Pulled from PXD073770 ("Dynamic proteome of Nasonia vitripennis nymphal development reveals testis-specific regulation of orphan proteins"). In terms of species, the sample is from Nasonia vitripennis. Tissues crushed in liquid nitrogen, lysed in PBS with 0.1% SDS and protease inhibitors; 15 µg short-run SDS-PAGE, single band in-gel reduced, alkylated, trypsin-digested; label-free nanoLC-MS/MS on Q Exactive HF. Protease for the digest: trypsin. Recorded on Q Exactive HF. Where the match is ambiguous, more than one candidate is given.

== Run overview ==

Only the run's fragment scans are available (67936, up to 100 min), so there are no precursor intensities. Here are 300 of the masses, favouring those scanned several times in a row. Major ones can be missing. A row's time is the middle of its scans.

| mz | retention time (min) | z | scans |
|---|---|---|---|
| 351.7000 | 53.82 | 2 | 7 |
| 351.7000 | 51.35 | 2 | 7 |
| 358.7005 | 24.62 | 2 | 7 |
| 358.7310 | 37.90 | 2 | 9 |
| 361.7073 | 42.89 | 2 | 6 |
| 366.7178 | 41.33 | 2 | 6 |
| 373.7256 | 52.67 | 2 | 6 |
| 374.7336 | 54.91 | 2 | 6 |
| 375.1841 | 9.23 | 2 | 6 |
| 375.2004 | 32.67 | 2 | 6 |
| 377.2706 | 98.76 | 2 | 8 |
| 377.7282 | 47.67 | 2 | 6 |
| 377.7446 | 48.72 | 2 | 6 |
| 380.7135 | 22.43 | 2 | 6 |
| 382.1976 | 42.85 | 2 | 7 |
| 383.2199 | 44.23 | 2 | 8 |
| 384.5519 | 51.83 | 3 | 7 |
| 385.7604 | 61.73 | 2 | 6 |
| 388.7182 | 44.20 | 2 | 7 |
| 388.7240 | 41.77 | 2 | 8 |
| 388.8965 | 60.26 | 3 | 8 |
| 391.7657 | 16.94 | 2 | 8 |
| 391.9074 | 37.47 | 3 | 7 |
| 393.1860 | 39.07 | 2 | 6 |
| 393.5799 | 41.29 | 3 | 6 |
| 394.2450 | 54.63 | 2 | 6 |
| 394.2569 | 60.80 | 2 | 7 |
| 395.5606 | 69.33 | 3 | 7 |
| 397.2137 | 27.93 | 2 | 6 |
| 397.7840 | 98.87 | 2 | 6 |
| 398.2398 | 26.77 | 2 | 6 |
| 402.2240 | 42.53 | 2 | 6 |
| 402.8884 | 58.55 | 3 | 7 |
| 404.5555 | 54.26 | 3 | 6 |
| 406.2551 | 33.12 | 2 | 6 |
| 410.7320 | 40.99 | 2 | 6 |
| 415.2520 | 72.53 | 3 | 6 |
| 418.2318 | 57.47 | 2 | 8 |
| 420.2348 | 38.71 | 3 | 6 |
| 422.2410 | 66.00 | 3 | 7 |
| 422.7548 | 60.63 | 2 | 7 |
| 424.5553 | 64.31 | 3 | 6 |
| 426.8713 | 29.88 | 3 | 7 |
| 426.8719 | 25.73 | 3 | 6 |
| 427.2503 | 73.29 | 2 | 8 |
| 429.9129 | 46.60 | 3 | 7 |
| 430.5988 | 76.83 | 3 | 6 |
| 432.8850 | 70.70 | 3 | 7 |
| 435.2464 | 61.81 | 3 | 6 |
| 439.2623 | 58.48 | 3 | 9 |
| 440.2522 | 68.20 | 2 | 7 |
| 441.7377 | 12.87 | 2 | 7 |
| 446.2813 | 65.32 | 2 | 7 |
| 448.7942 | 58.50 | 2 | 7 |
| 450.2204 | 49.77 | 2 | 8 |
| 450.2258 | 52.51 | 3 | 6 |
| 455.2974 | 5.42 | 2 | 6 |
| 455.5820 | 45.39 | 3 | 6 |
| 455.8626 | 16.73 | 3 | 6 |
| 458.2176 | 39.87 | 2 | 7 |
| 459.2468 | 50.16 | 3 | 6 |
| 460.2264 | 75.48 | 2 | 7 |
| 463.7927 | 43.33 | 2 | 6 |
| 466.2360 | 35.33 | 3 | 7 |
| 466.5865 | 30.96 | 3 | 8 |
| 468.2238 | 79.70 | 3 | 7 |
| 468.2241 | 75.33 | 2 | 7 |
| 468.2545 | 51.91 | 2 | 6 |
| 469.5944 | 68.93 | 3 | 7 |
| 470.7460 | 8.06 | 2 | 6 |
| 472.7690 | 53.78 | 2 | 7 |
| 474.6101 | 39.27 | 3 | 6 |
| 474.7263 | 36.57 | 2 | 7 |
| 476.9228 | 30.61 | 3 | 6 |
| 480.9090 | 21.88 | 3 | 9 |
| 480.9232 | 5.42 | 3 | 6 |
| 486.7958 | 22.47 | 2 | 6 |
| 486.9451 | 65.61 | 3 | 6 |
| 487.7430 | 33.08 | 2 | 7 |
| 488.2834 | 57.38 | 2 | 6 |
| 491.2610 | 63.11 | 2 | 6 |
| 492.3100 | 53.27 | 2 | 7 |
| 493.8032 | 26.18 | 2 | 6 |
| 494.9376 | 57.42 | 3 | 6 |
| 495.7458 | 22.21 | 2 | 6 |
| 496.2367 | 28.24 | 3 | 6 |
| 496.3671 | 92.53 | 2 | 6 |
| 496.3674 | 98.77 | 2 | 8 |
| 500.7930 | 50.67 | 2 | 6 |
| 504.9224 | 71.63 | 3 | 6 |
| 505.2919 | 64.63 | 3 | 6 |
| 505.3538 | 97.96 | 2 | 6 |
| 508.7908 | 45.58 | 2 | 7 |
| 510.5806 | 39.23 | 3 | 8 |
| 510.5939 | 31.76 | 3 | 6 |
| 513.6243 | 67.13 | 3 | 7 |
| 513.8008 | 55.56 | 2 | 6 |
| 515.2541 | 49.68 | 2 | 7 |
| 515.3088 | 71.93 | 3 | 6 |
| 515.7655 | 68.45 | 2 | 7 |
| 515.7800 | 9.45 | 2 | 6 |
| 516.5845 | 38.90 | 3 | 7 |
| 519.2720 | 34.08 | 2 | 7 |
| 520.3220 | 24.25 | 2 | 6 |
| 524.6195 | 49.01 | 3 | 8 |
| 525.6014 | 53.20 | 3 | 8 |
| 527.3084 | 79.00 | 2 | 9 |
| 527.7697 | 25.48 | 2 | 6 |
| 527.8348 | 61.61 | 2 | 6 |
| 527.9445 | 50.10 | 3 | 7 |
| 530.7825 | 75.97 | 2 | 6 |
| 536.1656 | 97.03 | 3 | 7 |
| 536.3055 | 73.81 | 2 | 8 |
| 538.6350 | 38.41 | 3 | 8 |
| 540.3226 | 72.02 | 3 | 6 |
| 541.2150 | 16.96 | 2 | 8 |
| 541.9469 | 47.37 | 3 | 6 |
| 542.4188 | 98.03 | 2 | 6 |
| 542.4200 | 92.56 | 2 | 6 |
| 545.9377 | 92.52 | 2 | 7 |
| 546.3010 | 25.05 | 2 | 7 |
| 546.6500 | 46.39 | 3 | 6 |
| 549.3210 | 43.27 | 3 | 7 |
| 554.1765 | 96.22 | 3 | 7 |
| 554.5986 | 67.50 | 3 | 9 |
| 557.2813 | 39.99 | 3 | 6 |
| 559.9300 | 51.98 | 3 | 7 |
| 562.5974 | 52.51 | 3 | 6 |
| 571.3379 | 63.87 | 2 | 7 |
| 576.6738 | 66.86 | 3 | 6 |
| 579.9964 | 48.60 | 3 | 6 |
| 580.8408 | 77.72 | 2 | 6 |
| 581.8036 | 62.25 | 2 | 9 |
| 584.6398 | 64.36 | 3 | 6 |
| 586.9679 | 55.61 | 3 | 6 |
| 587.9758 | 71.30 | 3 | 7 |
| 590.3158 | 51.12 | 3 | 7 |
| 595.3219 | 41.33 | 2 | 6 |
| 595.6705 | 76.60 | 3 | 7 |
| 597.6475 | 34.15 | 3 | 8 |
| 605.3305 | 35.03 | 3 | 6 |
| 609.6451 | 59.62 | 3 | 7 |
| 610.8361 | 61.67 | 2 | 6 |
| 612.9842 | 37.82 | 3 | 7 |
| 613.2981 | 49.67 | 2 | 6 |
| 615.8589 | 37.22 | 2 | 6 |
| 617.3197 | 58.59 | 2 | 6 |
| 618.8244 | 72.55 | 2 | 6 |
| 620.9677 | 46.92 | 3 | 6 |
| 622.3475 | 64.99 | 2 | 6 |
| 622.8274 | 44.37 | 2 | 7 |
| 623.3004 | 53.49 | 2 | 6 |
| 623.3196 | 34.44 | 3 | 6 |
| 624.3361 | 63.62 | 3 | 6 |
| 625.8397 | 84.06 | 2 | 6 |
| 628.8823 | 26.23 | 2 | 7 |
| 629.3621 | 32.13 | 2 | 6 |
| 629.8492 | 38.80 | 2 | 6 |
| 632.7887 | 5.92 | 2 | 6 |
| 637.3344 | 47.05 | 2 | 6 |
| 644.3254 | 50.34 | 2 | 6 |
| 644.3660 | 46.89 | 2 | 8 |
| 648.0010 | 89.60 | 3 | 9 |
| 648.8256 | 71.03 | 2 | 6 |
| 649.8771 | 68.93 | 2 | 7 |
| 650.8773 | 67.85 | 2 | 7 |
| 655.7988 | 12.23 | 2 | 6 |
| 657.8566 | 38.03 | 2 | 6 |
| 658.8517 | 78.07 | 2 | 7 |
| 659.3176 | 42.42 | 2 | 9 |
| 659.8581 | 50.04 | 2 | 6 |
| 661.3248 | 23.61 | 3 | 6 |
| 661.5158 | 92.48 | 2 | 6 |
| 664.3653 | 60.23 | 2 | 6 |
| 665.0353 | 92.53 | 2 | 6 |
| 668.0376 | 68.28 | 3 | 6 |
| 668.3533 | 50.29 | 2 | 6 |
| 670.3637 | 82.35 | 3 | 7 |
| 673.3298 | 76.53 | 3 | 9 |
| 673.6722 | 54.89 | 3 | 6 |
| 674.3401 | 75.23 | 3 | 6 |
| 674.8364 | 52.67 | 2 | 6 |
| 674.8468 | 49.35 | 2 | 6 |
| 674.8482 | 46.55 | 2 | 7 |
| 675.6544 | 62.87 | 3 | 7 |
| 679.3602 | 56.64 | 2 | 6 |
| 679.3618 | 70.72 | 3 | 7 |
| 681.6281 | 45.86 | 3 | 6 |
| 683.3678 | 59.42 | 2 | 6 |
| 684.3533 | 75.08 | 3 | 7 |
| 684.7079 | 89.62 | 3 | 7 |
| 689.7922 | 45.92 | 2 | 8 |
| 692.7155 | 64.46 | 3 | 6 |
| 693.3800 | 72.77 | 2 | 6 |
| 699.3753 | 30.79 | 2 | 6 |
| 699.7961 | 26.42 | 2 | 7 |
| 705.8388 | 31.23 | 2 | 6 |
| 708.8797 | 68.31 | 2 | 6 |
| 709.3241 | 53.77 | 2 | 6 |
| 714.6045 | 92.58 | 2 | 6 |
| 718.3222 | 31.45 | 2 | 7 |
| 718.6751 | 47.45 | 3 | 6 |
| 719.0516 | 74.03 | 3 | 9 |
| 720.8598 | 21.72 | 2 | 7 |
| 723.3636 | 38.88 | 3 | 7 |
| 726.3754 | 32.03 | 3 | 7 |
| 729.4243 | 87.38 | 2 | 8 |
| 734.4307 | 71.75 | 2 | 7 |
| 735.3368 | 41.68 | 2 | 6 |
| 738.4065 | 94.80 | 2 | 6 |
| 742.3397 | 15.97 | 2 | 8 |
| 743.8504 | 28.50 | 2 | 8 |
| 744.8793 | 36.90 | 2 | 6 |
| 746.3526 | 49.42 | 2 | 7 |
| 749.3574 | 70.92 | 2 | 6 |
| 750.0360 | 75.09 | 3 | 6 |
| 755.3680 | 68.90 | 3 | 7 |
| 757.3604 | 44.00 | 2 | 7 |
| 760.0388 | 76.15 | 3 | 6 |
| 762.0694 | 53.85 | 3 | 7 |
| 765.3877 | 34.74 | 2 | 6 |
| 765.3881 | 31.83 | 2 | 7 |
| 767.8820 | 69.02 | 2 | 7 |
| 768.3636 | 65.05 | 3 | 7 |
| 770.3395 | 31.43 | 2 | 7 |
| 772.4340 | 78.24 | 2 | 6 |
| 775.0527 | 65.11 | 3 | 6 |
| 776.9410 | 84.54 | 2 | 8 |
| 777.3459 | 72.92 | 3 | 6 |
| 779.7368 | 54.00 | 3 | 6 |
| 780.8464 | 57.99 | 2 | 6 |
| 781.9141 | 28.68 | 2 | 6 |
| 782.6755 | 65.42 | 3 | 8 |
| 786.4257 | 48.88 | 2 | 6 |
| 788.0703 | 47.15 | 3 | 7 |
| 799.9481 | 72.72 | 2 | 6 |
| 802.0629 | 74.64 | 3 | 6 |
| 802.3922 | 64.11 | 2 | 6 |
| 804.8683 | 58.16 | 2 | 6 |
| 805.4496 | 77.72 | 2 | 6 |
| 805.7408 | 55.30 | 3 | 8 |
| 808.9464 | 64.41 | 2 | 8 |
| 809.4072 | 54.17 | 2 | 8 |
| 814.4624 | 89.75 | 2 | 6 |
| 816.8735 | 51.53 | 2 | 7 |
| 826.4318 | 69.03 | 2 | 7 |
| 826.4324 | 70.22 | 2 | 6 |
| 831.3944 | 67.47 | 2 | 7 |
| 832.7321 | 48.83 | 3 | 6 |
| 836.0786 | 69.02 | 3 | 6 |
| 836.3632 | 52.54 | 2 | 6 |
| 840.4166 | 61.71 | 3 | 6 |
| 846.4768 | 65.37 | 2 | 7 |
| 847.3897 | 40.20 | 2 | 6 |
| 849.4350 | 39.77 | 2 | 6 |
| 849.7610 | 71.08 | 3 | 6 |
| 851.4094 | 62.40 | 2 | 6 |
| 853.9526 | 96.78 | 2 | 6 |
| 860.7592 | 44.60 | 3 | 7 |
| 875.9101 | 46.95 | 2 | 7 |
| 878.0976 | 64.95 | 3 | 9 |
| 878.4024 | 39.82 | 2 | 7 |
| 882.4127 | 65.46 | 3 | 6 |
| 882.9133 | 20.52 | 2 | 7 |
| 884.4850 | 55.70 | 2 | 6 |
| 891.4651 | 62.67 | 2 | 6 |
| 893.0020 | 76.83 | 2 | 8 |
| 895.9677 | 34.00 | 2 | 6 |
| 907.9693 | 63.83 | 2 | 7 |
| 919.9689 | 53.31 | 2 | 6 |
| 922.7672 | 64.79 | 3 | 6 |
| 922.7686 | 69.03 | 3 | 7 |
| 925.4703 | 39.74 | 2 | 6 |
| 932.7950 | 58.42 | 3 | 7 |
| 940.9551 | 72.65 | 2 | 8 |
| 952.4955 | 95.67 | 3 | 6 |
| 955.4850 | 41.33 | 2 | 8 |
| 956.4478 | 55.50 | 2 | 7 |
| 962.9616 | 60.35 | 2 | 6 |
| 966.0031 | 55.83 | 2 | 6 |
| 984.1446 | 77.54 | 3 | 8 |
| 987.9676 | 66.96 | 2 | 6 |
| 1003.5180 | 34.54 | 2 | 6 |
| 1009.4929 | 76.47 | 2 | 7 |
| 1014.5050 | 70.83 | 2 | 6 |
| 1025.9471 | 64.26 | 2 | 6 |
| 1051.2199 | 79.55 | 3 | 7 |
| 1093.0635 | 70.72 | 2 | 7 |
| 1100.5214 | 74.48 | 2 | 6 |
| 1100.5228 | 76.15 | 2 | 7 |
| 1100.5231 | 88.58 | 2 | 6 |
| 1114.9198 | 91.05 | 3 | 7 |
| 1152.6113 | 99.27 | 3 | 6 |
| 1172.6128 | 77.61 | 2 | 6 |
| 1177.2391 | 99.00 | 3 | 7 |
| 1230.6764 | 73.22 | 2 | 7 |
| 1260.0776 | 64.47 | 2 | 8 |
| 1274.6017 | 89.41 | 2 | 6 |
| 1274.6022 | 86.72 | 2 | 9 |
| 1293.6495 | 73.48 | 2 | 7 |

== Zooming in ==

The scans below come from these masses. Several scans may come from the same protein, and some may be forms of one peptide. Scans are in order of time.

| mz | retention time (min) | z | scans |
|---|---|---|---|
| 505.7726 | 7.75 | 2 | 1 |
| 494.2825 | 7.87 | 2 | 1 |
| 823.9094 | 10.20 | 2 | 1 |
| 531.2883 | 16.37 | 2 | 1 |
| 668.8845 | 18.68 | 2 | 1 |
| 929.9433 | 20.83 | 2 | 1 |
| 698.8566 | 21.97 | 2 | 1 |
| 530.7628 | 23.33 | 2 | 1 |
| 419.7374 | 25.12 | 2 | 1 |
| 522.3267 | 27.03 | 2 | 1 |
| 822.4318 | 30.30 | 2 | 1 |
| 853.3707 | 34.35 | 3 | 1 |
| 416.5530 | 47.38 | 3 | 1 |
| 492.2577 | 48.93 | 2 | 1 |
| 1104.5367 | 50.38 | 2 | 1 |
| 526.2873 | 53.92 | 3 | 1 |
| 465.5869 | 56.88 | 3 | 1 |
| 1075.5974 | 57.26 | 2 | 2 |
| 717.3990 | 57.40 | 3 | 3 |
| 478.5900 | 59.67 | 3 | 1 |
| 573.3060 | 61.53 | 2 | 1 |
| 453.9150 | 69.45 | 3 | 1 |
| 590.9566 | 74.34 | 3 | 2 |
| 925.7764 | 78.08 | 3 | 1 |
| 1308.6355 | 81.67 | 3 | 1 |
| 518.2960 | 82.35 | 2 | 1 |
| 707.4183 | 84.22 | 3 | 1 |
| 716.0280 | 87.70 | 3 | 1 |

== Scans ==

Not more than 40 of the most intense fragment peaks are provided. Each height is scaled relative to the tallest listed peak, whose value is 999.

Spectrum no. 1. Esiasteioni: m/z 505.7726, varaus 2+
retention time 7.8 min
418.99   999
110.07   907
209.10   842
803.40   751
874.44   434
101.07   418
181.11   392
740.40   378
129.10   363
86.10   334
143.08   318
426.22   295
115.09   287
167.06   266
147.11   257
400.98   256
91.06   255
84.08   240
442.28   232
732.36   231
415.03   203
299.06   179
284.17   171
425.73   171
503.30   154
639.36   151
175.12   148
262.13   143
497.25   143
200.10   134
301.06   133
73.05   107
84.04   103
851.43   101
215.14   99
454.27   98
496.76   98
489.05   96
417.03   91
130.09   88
Candidate sequences:
- AAQTNAGLHK - near certain
Identified fragments:
84.04 → imm(Q-NH3)
84.08 → imm(K-NH3)
86.10 → imm(L/I)
101.07 → imm(Q)
110.07 → imm(H)
115.09 → a2+
129.10 → y1-H2O+
130.09 → y1-NH3+
143.08 → b2+
147.11 → y1+
284.17 → y2+
425.73 → y8-H2O++
426.22 → y8-NH3++
454.27 → y4+
496.76 → prec-H2O++
639.36 → y6+
740.40 → y7+
851.43 → y8-NH3+
Another precursor seems to contribute: HAAGGDISQR [z=2] - y1+ 175.12, b2+ 209.10, y4+ 503.30, y7+ 732.36, y8+ 803.40, y9+ 874.44

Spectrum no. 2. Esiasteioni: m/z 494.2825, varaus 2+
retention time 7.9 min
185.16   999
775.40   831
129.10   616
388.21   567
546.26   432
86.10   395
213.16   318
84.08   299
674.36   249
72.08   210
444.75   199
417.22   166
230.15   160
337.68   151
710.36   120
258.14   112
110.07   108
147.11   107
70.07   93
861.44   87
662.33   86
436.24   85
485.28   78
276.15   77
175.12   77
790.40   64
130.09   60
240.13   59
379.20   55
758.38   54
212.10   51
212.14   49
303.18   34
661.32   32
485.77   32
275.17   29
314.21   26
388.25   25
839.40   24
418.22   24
Candidate sequences:
- VITKENAGR - near certain
Identified fragments:
72.08 → imm(V)
84.08 → imm(K-NH3)
86.10 → imm(L/I)
175.12 → y1+
185.16 → a2+
212.14 → int. TK-H2O
213.16 → b2+
230.15 → int. TK
240.13 → int. KE-H2O
258.14 → int. KE
303.18 → y3+
314.21 → b3+
337.68 → y6++
379.20 → y7-H2O++
388.21 → y7++
417.22 → y4+
436.24 → y8-NH3++
444.75 → y8++
485.28 → prec-H2O++
485.77 → prec-NH3++
546.26 → y5+
674.36 → y6+
758.38 → y7-NH3+
775.40 → y7+

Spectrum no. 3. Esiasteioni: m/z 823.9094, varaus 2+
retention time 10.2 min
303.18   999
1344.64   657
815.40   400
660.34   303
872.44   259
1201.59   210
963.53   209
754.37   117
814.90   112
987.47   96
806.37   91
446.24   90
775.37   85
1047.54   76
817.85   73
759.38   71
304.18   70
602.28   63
Candidate sequences:
- STTRPLTDDNKDQR - very likely
Identified fragments:
303.18 → y2+
446.24 → b4+
660.34 → y5+
775.37 → y6+
814.90 → prec-H2O++
815.40 → prec-NH3++
872.44 → b8+
987.47 → b9+
1201.59 → y10+
1344.64 → b12+

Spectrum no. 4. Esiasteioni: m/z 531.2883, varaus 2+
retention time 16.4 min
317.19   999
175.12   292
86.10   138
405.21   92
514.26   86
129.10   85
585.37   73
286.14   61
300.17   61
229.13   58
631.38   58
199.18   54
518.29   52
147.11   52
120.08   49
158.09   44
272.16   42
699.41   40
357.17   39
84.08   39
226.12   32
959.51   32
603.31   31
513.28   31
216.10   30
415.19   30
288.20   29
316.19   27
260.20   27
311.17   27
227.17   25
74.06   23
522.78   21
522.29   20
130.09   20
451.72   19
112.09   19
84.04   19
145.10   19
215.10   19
Candidate sequences:
- GGTFNPVNKK - likely
Identified fragments:
74.06 → imm(T)
84.08 → imm(K-NH3)
120.08 → imm(F)
129.10 → y1-H2O+
130.09 → y1-NH3+
147.11 → y1+
216.10 → b3+
522.29 → prec-H2O++
522.78 → prec-NH3++
585.37 → y5+
699.41 → y6+

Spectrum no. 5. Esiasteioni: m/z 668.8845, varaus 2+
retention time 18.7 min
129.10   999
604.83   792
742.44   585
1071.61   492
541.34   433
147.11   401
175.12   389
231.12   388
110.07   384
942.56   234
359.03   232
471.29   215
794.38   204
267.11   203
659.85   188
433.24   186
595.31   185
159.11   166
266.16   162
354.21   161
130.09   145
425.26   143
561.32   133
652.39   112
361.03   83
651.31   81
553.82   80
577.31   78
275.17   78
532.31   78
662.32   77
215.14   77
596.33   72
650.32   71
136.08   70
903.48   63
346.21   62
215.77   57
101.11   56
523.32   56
Candidate sequences:
- KHETVPIVSAQK - near certain
Identified fragments:
101.11 → a1+
110.07 → imm(H)
129.10 → y1-H2O+
130.09 → y1-NH3+
147.11 → y1+
266.16 → b2+
267.11 → int. HE
275.17 → y2+
346.21 → y3+
433.24 → y4+
532.31 → y5+
577.31 → b5-H2O+
595.31 → b5+
604.83 → y11++
742.44 → y7+
942.56 → y9+
1071.61 → y10+

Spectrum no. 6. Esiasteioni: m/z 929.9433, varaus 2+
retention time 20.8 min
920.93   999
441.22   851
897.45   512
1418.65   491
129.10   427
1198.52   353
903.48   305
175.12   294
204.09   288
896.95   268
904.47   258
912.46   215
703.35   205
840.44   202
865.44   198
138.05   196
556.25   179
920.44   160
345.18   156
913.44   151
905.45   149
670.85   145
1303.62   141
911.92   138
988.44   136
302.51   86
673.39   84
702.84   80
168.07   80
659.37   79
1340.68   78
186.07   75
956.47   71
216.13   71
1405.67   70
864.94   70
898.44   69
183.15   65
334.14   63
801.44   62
Candidate sequences: none found

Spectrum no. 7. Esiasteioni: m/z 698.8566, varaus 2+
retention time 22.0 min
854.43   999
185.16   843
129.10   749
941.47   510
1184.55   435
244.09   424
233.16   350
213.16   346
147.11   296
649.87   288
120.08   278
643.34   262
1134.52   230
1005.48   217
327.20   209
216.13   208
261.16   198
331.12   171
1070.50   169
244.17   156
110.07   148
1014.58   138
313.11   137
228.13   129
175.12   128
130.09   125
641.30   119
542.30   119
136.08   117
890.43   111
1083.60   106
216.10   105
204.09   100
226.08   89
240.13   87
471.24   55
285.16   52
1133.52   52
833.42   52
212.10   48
Candidate sequences:
- VINESPNPNSTPK - near certain
Identified fragments:
129.10 → y1-H2O+
130.09 → y1-NH3+
147.11 → y1+
185.16 → a2+
212.10 → int. PN
213.16 → b2+
216.10 → int. NE-CO
226.08 → int. NE-H2O
228.13 → int. IN
244.09 → int. NE
244.17 → y2+
313.11 → int. NES-H2O
327.20 → b3+
331.12 → int. NES
471.24 → y9++
643.34 → y6+
854.43 → y8+
941.47 → y9+
1070.50 → y10+
1184.55 → y11+

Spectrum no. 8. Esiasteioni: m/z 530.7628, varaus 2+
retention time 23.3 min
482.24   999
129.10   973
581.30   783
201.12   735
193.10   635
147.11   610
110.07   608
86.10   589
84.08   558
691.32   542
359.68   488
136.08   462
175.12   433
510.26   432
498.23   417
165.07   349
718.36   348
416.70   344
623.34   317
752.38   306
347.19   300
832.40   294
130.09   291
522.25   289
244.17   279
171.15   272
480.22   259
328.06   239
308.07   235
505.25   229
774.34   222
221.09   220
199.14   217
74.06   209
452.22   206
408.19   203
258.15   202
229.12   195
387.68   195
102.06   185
Candidate sequences:
- DLNHVSYGR - near certain
Identified fragments:
86.10 → imm(L/I)
110.07 → imm(H)
136.08 → imm(Y)
175.12 → y1+
193.10 → int. YG-CO
201.12 → a2+
221.09 → int. YG
229.12 → b2+
359.68 → y6++
408.19 → y7-NH3++
416.70 → y7++
452.22 → a4+
480.22 → b4+
482.24 → y4+
522.25 → prec-NH3++
581.30 → y5+
718.36 → y6+
832.40 → y7+

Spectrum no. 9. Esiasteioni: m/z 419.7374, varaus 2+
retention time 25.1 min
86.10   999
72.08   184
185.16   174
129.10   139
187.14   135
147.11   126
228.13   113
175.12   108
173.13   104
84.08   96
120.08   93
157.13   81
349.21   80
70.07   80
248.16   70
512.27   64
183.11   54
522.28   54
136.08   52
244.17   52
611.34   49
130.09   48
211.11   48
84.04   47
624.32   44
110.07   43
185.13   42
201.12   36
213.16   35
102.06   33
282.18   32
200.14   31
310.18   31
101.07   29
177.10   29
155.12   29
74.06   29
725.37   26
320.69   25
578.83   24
Candidate sequences:
- LNVYTTK - near certain
Identified fragments:
72.08 → imm(V)
74.06 → imm(T)
84.08 → imm(K-NH3)
86.10 → imm(L/I)
129.10 → y1-H2O+
130.09 → y1-NH3+
136.08 → imm(Y)
147.11 → y1+
200.14 → a2+
211.11 → b2-NH3+
228.13 → b2+
248.16 → y2+
310.18 → b3-NH3+
349.21 → y3+
512.27 → y4+
611.34 → y5+
725.37 → y6+

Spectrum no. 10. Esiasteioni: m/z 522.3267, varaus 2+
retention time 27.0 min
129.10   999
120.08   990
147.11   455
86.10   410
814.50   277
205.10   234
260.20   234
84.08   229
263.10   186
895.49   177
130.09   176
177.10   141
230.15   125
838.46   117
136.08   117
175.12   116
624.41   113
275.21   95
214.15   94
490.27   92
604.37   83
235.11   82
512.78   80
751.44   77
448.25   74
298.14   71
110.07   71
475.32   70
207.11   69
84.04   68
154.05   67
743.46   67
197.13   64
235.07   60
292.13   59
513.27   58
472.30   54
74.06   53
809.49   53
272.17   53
Candidate sequences:
- TKAEQLIIK - near certain
Identified fragments:
74.06 → a1+
84.04 → imm(E-H2O)
84.08 → imm(K-NH3)
86.10 → imm(L/I)
129.10 → y1-H2O+
130.09 → y1-NH3+
147.11 → y1+
230.15 → b2+
260.20 → y2+
743.46 → y6+
814.50 → y7+
Another precursor seems to contribute: FGSFETVKK [z=2] - b2+ 205.10, y2+ 275.21, b3+ 292.13, y4+ 475.32, y5+ 604.37, y7+ 838.46, y8+ 895.49

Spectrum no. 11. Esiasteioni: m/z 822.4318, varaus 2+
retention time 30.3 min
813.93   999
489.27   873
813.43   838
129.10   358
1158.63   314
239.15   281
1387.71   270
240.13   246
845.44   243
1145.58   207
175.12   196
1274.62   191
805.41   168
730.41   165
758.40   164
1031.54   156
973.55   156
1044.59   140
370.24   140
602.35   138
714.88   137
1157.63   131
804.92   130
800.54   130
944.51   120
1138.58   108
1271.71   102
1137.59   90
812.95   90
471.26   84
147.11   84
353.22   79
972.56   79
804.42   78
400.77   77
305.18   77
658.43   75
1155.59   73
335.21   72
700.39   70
Candidate sequences:
- QKLENSVDQLPSGTK - near certain
Identified fragments:
129.10 → y1-H2O+
147.11 → y1+
239.15 → b2-H2O+
240.13 → b2-NH3+
305.18 → y3+
353.22 → b3-NH3+
370.24 → b3+
471.26 → y5-H2O+
489.27 → y5+
602.35 → y6+
730.41 → y7+
758.40 → y14++
813.43 → prec-H2O++
813.93 → prec-NH3++
845.44 → y8+
944.51 → y9+
1031.54 → y10+
1137.59 → b10-H2O+
1138.58 → b10-NH3+
1145.58 → y11+
1155.59 → b10+
1274.62 → y12+
1387.71 → y13+

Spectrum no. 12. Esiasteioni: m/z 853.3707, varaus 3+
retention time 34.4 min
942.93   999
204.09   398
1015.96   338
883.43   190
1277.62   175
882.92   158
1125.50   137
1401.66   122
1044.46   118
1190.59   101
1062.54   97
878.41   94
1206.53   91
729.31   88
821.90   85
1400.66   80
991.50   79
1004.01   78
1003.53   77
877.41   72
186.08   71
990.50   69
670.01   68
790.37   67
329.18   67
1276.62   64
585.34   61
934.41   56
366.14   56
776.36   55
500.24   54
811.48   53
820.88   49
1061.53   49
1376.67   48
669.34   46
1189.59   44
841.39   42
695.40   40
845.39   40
Candidate sequences: none found

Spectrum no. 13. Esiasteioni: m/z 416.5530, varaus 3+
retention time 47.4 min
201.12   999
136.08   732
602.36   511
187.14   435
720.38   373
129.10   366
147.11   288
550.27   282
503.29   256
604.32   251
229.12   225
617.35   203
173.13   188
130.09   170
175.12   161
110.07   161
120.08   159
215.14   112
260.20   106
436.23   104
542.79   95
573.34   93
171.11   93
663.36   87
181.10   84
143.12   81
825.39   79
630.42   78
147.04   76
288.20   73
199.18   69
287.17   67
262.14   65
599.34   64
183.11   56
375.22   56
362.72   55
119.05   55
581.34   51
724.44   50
Candidate sequences:
- YC(+57.02)SLHDLVIK - very likely
Identified fragments:
110.07 → imm(H)
129.10 → y1-H2O+
130.09 → y1-NH3+
136.08 → imm(Y)
147.11 → y1+
260.20 → y2+
362.72 → y6++
542.79 → y9++
724.44 → y6+
Another precursor seems to contribute: IGINGFGR [z=2] - b2+ 171.11, y1+ 175.12, y4+ 436.23, y5+ 550.27, y6+ 663.36, y7+ 720.38

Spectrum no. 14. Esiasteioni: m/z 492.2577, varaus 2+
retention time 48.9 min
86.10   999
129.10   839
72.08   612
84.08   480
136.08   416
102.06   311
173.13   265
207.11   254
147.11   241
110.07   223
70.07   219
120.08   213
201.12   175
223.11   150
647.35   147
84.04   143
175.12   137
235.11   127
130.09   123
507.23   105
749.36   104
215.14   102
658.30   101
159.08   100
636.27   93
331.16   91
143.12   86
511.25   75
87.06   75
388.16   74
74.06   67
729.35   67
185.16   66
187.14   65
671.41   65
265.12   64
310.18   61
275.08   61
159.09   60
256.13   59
Candidate sequences:
- KLDWMYK - long shot
- TAARDSFSK at M+1 - long shot
Identified fragments under the best match:
84.08 → imm(K-NH3)
86.10 → imm(L/I)
129.10 → y1-H2O+
130.09 → y1-NH3+
136.08 → imm(Y)
147.11 → y1+
159.09 → imm(W)
310.18 → y2+

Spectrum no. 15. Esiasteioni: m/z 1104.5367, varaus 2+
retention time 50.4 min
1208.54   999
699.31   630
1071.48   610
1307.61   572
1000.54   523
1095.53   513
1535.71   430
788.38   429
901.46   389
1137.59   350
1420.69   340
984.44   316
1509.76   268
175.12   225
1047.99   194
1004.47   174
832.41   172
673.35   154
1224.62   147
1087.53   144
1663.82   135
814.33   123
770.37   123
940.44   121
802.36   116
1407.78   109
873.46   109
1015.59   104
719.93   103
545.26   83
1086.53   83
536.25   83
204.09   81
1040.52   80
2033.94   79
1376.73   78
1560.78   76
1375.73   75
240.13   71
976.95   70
Candidate sequences:
- ISGASEKDIVHSGLDYTMER - near certain
Identified fragments:
175.12 → y1+
240.13 → b3-H2O+
536.25 → y4+
545.26 → b6+
673.35 → b7+
699.31 → y5+
770.37 → b8-H2O+
788.38 → b8+
814.33 → y6+
832.41 → y14++
873.46 → a9+
901.46 → b9+
940.44 → y16++
984.44 → y8+
1000.54 → b10+
1004.47 → y18++
1047.99 → y19++
1071.48 → y9+
1095.53 → prec-H2O++
1137.59 → b11+
1208.54 → y10+
1224.62 → b12+
1307.61 → y11+
1376.73 → b14-H2O+
1420.69 → y12+
1509.76 → b15+
1535.71 → y13+
1663.82 → y14+
2033.94 → b19+

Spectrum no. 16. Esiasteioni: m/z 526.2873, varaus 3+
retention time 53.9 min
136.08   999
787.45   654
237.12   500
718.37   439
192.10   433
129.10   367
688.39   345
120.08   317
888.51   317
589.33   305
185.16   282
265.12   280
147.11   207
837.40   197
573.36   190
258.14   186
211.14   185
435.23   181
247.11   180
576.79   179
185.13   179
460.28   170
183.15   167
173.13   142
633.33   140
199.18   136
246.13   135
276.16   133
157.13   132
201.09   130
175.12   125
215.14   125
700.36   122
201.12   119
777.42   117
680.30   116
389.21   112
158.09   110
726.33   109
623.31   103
Candidate sequences:
- VPLITGVSKDEFGGR at M+2 - likely
- KLFADRVNEIDEK - long shot
Identified fragments under the best match:
120.08 → imm(F)
158.09 → y1-NH3+
175.12 → y1+
576.79 → y11++
633.33 → y12++
680.30 → y6+

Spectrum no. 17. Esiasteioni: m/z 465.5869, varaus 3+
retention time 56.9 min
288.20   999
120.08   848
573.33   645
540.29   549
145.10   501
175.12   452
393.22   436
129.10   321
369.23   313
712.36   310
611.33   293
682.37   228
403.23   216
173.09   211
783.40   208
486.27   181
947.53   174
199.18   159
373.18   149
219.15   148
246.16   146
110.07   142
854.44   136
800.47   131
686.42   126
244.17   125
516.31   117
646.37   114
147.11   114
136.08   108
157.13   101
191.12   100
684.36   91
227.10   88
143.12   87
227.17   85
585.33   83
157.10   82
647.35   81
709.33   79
Candidate sequences:
- TAM(+15.99)KFNLGLDLR - near certain
Identified fragments:
120.08 → imm(F)
145.10 → a2+
173.09 → b2+
175.12 → y1+
288.20 → y2+
403.23 → y3+
516.31 → y4+
573.33 → y5+
647.35 → y11++
686.42 → y6+
709.33 → b6+
800.47 → y7+
947.53 → y8+
Another precursor seems to contribute: TDRIPEAAFFAR [z=3] - y2+ 246.16, b3+ 373.18, y3+ 393.22, b4+ 486.27, y4+ 540.29, y5+ 611.33, y6+ 682.37, b6+ 712.36, b7+ 783.40, b8+ 854.44

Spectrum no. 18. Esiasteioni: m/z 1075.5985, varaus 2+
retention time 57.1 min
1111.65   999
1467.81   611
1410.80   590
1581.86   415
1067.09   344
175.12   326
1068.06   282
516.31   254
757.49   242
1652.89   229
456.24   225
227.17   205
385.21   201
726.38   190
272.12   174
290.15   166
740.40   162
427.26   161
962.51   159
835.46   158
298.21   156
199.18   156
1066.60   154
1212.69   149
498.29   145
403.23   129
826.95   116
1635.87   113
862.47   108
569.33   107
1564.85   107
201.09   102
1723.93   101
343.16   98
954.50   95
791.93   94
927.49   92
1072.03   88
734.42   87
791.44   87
Candidate sequences:
- IIAEAANGPTTPAADKILIDR - near certain
Identified fragments:
175.12 → y1+
199.18 → a2+
201.09 → int. AE
227.17 → b2+
272.12 → int. AEA
290.15 → y2+
298.21 → b3+
343.16 → int. AEAA
385.21 → int. IAEA
403.23 → y3+
427.26 → b4+
498.29 → b5+
516.31 → y4+
569.33 → b6+
734.42 → y14++
740.40 → b8+
757.49 → y6+
791.44 → y15++
791.93 → y15++ 13C
826.95 → y16++
862.47 → y17++
962.51 → y19++
1066.60 → prec-H2O++
1067.09 → prec-NH3++
1111.65 → y10+
1212.69 → y11+
1410.80 → y13+
1467.81 → y14+
1581.86 → y15+
1635.87 → y16-NH3+
1652.89 → y16+
1723.93 → y17+

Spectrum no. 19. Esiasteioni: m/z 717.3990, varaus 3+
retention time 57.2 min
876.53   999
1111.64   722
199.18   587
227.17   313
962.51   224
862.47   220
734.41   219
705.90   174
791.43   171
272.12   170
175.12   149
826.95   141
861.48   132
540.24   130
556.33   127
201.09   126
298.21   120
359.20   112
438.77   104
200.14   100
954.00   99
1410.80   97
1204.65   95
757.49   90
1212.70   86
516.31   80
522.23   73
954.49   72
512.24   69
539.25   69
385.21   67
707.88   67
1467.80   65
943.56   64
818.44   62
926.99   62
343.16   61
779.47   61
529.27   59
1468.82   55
Same neutral mass as scan 18, in a different charge state and at about the same time. Recurring here: scan 18's y11+, y13+, y14+, y14++, y15++, y16++, y17++ and y19++.
Candidate sequences:
- IIAEAANGPTTPAADKILIDR - near certain
Identified fragments:
175.12 → y1+
199.18 → a2+
201.09 → int. AE
227.17 → b2+
272.12 → int. AEA
298.21 → b3+
343.16 → int. AEAA
385.21 → int. IAEA
516.31 → y4+
556.33 → y10++
705.90 → y13++
734.41 → y14++
757.49 → y6+
791.43 → y15++
818.44 → y16-NH3++
826.95 → y16++
862.47 → y17++
926.99 → y18++
943.56 → y8+
954.00 → y19-NH3++
962.51 → y19++
1111.64 → y10+
1212.70 → y11+
1410.80 → y13+
1467.80 → y14+

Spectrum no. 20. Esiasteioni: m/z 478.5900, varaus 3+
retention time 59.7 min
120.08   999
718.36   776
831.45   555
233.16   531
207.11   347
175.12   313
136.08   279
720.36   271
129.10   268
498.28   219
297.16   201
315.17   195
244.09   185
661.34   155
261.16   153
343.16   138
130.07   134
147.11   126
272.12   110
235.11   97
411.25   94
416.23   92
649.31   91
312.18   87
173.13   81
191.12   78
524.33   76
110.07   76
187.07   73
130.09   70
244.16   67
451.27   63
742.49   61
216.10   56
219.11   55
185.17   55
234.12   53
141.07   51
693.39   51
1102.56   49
Candidate sequences:
- LFADGVIGYSVHR - near certain
Identified fragments:
110.07 → imm(H)
120.08 → imm(F)
136.08 → imm(Y)
175.12 → y1+
187.07 → int. AD
191.12 → int. FA-CO
219.11 → int. FA
233.16 → a2+
244.09 → int. ADG
261.16 → b2+
272.12 → int. DGV
312.18 → y2+
343.16 → int. ADGV
411.25 → y3+
416.23 → y7++
498.28 → y4+
661.34 → y5+
718.36 → y6+
831.45 → y7+
1102.56 → y10+

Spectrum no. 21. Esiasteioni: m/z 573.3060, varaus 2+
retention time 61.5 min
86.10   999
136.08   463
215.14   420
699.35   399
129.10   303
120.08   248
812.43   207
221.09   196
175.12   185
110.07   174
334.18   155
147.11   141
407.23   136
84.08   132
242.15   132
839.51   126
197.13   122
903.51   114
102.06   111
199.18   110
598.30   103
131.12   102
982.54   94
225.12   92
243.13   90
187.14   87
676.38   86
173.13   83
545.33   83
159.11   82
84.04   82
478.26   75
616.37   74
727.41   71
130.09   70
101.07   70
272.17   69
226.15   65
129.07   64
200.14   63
Candidate sequences:
- YGLITYYPR - near certain
Identified fragments:
86.10 → imm(L/I)
136.08 → imm(Y)
175.12 → y1+
187.14 → int. IT-CO
197.13 → int. IT-H2O
215.14 → int. IT
221.09 → b2+
272.17 → y2+
334.18 → b3+
598.30 → y4+
699.35 → y5+
812.43 → y6+
982.54 → y8+

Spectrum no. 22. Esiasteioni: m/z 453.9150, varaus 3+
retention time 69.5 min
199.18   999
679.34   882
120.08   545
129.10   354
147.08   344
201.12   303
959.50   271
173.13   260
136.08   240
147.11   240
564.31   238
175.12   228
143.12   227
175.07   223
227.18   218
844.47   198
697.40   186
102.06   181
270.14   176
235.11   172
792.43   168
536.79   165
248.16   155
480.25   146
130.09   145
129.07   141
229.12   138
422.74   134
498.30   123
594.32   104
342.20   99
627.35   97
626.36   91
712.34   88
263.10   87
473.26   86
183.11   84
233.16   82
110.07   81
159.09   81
Candidate sequences:
- SSLLDFAQHITK - near certain
Identified fragments:
110.07 → imm(H)
120.08 → imm(F)
129.10 → y1-H2O+
130.09 → y1-NH3+
147.08 → a2+
147.11 → y1+
175.07 → b2+
248.16 → y2+
270.14 → b3-H2O+
342.20 → int. LLD
422.74 → y7++
480.25 → y8++
498.30 → y4+
536.79 → y9++
626.36 → y5+
697.40 → y6+
844.47 → y7+
959.50 → y8+

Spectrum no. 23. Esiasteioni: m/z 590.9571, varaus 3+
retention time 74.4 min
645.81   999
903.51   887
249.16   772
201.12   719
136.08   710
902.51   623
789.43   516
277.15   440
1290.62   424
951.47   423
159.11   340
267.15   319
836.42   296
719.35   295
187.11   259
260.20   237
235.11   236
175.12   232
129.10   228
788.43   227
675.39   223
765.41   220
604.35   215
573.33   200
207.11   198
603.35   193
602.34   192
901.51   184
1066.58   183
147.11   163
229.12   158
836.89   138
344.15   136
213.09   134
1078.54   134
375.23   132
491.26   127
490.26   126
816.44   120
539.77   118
Candidate sequences: none found

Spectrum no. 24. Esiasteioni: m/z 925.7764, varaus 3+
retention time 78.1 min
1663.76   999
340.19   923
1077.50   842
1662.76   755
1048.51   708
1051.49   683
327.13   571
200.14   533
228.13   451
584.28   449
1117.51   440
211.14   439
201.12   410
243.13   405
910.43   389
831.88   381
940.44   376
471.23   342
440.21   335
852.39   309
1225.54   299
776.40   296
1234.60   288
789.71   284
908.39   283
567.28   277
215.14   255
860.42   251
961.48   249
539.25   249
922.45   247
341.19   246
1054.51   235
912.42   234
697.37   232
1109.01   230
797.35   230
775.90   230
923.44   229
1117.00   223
Candidate sequences:
- VTPIEMPDNLPDTDSVSTYLHENGK at M+3 - very likely
Identified fragments:
201.12 → b2+
327.13 → int. PDN
340.19 → int. PIE
440.21 → int. PDNL
471.23 → int. PIEM
584.28 → y5+
697.37 → y6+
831.88 → y15++
860.42 → y7+
961.48 → y8+
1048.51 → y9+
1051.49 → y19++
1117.00 → y20++
1117.51 → y20++ 13C
1234.60 → y11+
1662.76 → y15+
1663.76 → y15+ 13C

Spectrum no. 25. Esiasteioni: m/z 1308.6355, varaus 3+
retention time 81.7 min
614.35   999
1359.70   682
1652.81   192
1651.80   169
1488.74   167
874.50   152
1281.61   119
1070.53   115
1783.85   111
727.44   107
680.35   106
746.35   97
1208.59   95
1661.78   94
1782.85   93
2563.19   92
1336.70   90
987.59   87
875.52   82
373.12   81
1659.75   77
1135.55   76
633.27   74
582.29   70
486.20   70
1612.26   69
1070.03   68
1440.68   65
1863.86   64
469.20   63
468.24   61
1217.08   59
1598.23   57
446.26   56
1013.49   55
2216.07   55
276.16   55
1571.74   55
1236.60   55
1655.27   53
Candidate sequences:
- LDNGSIVGFPHAKPYEGENLMYEPC(+57.02)DIFIPAAVEK at M+3 - very likely
Identified fragments:
276.16 → y2+
373.12 → int. PC(+57.02)D
446.26 → y4+
468.24 → int. PAAVE
582.29 → b6-H2O+
614.35 → y6+
633.27 → int. PC(+57.02)DIF
680.35 → y12++
727.44 → y7+
746.35 → int. PC(+57.02)DIFI
874.50 → y8+
987.59 → y9+
1013.49 → b19++
1070.03 → b20++
1070.53 → b20++ 13C
1135.55 → b21++
1208.59 → b12+
1217.08 → b22++
1281.61 → b23++
1336.70 → b13+
1359.70 → y12+
1488.74 → y13+
1651.80 → y14+
1652.81 → y29-NH3++

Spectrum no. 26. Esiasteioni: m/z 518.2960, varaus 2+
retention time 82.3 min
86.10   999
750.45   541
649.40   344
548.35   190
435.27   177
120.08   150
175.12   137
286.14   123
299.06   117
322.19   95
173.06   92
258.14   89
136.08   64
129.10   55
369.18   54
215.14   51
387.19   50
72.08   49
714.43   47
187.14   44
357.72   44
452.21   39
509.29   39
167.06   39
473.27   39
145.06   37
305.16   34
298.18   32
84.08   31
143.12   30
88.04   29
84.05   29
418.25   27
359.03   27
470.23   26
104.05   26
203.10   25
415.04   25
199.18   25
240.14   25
Candidate sequences:
- DGLTTILFR - near certain
Identified fragments:
86.10 → imm(L/I)
88.04 → a1+
120.08 → imm(F)
145.06 → a2+
173.06 → b2+
175.12 → y1+
187.14 → int. LT-CO
203.10 → int. TT
215.14 → int. LT
258.14 → a3+
286.14 → b3+
305.16 → y2-NH3+
322.19 → y2+
369.18 → b4-H2O+
387.19 → b4+
418.25 → y3-NH3+
435.27 → y3+
470.23 → b5-H2O+
509.29 → prec-H2O++
548.35 → y4+
649.40 → y5+
750.45 → y6+

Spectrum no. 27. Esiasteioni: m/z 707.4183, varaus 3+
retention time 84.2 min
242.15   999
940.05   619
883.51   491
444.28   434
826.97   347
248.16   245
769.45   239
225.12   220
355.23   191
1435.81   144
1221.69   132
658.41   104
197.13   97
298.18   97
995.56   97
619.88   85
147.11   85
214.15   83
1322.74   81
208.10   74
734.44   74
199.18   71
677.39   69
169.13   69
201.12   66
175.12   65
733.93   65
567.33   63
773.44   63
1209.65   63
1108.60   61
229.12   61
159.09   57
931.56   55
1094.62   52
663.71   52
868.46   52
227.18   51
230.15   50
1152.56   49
Candidate sequences:
- LQILDALDRPLVDLTPVTK - near certain
Identified fragments:
147.11 → y1+
169.13 → int. PV-CO
197.13 → int. PV
199.18 → int. IL-CO
201.12 → int. VT
214.15 → a2+
225.12 → b2-NH3+
227.18 → int. IL
229.12 → int. LD
230.15 → y2-H2O+
242.15 → b2+
248.16 → y2+
298.18 → int. TPV
355.23 → b3+
444.28 → y4+
619.88 → y11++
658.41 → y6+
677.39 → y12++
733.93 → y13++
734.44 → y13++ 13C
769.45 → y14++
773.44 → y7+
826.97 → y15++
883.51 → y16++
940.05 → y17++
995.56 → y18-NH3++

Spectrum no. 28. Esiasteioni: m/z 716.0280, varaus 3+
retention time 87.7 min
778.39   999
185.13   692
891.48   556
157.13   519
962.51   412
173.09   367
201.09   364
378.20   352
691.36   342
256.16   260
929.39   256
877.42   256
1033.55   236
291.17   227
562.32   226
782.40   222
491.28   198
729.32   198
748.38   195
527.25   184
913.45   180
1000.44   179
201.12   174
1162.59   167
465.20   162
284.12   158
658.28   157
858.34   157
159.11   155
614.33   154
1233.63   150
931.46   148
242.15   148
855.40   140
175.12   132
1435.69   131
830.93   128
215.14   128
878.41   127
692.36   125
Candidate sequences:
- ALAPADTAAMAEAALSEALSSGK - near certain
Identified fragments:
157.13 → a2+
173.09 → int. TA
185.13 → b2+
201.09 → int. AE
201.12 → int. LS
256.16 → b3+
284.12 → int. PAD
291.17 → y3+
378.20 → y4+
491.28 → y5+
527.25 → int. PADTAA
562.32 → y6+
691.36 → y7+
778.39 → y8+
782.40 → b9+
891.48 → y9+
913.45 → b10+
962.51 → y10+
1033.55 → y11+
1162.59 → y12+
1233.63 → y13+
1435.69 → y15+

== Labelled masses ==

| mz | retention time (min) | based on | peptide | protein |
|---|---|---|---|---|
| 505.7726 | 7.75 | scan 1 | AAQTNAGLHK | Cell surface glycoprotein 1 (A0A7M7Q8T2) |
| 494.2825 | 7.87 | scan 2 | VITKENAGR | glutamate dehydrogenase [NAD(P)(+)] (A0A7M7GH58) |
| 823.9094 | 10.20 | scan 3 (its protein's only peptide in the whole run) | STTRPLTDDNKDQR | Pleckstrin homology domain-containing family F member 2 (A0A7M7G723) (rests on one peptide) |
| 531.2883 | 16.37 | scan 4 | GGTFNPVNKK (uncertain) | Cell surface glycoprotein 1 (A0A7M7Q8T2), if the peptide is right |
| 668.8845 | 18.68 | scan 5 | KHETVPIVSAQK | Cell surface glycoprotein 1 (A0A7M7Q8T2) |
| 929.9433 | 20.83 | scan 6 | not assigned | - |
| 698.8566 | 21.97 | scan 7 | VINESPNPNSTPK | Bumetanide-sensitive sodium-(Potassium)-chloride cotransporter (A0A7M7LKC4) |
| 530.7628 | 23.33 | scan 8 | DLNHVSYGR | glutamate dehydrogenase [NAD(P)(+)] (A0A7M7GH58) |
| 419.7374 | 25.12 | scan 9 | LNVYTTK | Carboxylesterase type B domain-containing protein (A0A7M7R0Q8) |
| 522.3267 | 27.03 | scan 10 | TKAEQLIIK | Proteasome activator complex subunit 3 (A0A7M7H2R9) |
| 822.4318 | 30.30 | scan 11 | QKLENSVDQLPSGTK | Proteasome activator complex subunit 3 (A0A7M7H2R9) |
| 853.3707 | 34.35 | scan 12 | not assigned | - |
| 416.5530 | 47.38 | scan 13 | YC(+57.02)SLHDLVIK | Proteasome activator complex subunit 3 (A0A7M7H2R9) |
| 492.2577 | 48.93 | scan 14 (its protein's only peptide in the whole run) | KLDWMYK (only a guess) | Glucose-methanol-choline oxidoreductase N-terminal domain-containing protein (A0A7M7R369), if the peptide is right (rests on one peptide) |
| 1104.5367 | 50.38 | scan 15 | ISGASEKDIVHSGLDYTMER | glutamate dehydrogenase [NAD(P)(+)] (A0A7M7GH58) |
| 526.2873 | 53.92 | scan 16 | VPLITGVSKDEFGGR at M+2 (uncertain) | Carboxylesterase type B domain-containing protein (A0A7M7R0Q8), if the peptide is right |
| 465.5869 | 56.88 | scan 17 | TAM(+15.99)KFNLGLDLR | glutamate dehydrogenase [NAD(P)(+)] (A0A7M7GH58) |
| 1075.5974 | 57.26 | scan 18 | IIAEAANGPTTPAADKILIDR | glutamate dehydrogenase [NAD(P)(+)] (A0A7M7GH58) |
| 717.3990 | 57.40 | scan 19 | IIAEAANGPTTPAADKILIDR | glutamate dehydrogenase [NAD(P)(+)] (A0A7M7GH58) |
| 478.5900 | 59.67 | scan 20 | LFADGVIGYSVHR | Carboxylesterase type B domain-containing protein (A0A7M7R0Q8) |
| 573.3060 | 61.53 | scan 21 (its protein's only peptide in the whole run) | YGLITYYPR | Large ribosomal subunit protein uL30m (A0A7M7G7F6) (rests on one peptide) |
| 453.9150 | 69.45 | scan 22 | SSLLDFAQHITK | Bumetanide-sensitive sodium-(Potassium)-chloride cotransporter (A0A7M7LKC4) |
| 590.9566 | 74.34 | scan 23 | not assigned | - |
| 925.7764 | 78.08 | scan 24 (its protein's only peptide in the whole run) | VTPIEMPDNLPDTDSVSTYLHENGK at M+3 | Large ribosomal subunit protein uL30m (A0A7M7G7F6) (rests on one peptide) |
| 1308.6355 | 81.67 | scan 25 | LDNGSIVGFPHAKPYEGENLMYEPC(+57.02)DIFIPAAVEK at M+3 | glutamate dehydrogenase [NAD(P)(+)] (A0A7M7GH58) |
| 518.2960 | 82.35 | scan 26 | DGLTTILFR | Cell surface glycoprotein 1 (A0A7M7Q8T2) |
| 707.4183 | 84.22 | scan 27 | LQILDALDRPLVDLTPVTK | Cell surface glycoprotein 1 (A0A7M7Q8T2) |
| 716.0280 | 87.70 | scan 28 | ALAPADTAAMAEAALSEALSSGK | Cell surface glycoprotein 1 (A0A7M7Q8T2) |

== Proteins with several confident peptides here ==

- Scans 1, 5, 26, 27 and 28: 5 peptides of Cell surface glycoprotein 1 (A0A7M7Q8T2). These scans cover residues 81-99, 570-579, 638-646, 887-898 and 1000-1022 of its 1274 residues. Scan 4 may belong here too.
- Scans 2, 8, 15, 17, 18, 19 and 25: 6 peptides of glutamate dehydrogenase [NAD(P)(+)] (100123602, A0A7M7GH58). These scans cover residues 343-386, 391-411, 436-444, 488-507 and 515-526 of its 548 residues.
- Scans 7 and 22: 2 peptides of Bumetanide-sensitive sodium-(Potassium)-chloride cotransporter (A0A7M7LKC4). These scans cover residues 663-674 and 837-849 of its 1067 residues.
- Scans 9 and 20: 2 peptides of Carboxylesterase type B domain-containing protein (A0A7M7R0Q8). These scans cover residues 103-109 and 1009-1021 of its 1160 residues. Scan 16 may belong here too.
- Scans 10, 11 and 13: 3 peptides of Proteasome activator complex subunit 3 (100118024, A0A7M7H2R9). These scans cover residues 22-30, 82-96 and 224-233 of its 250 residues.
- Scans 21 and 24: 2 peptides of Large ribosomal subunit protein uL30m (100118453, A0A7M7G7F6). These scans cover residues 31-39 and 109-133 of its 179 residues.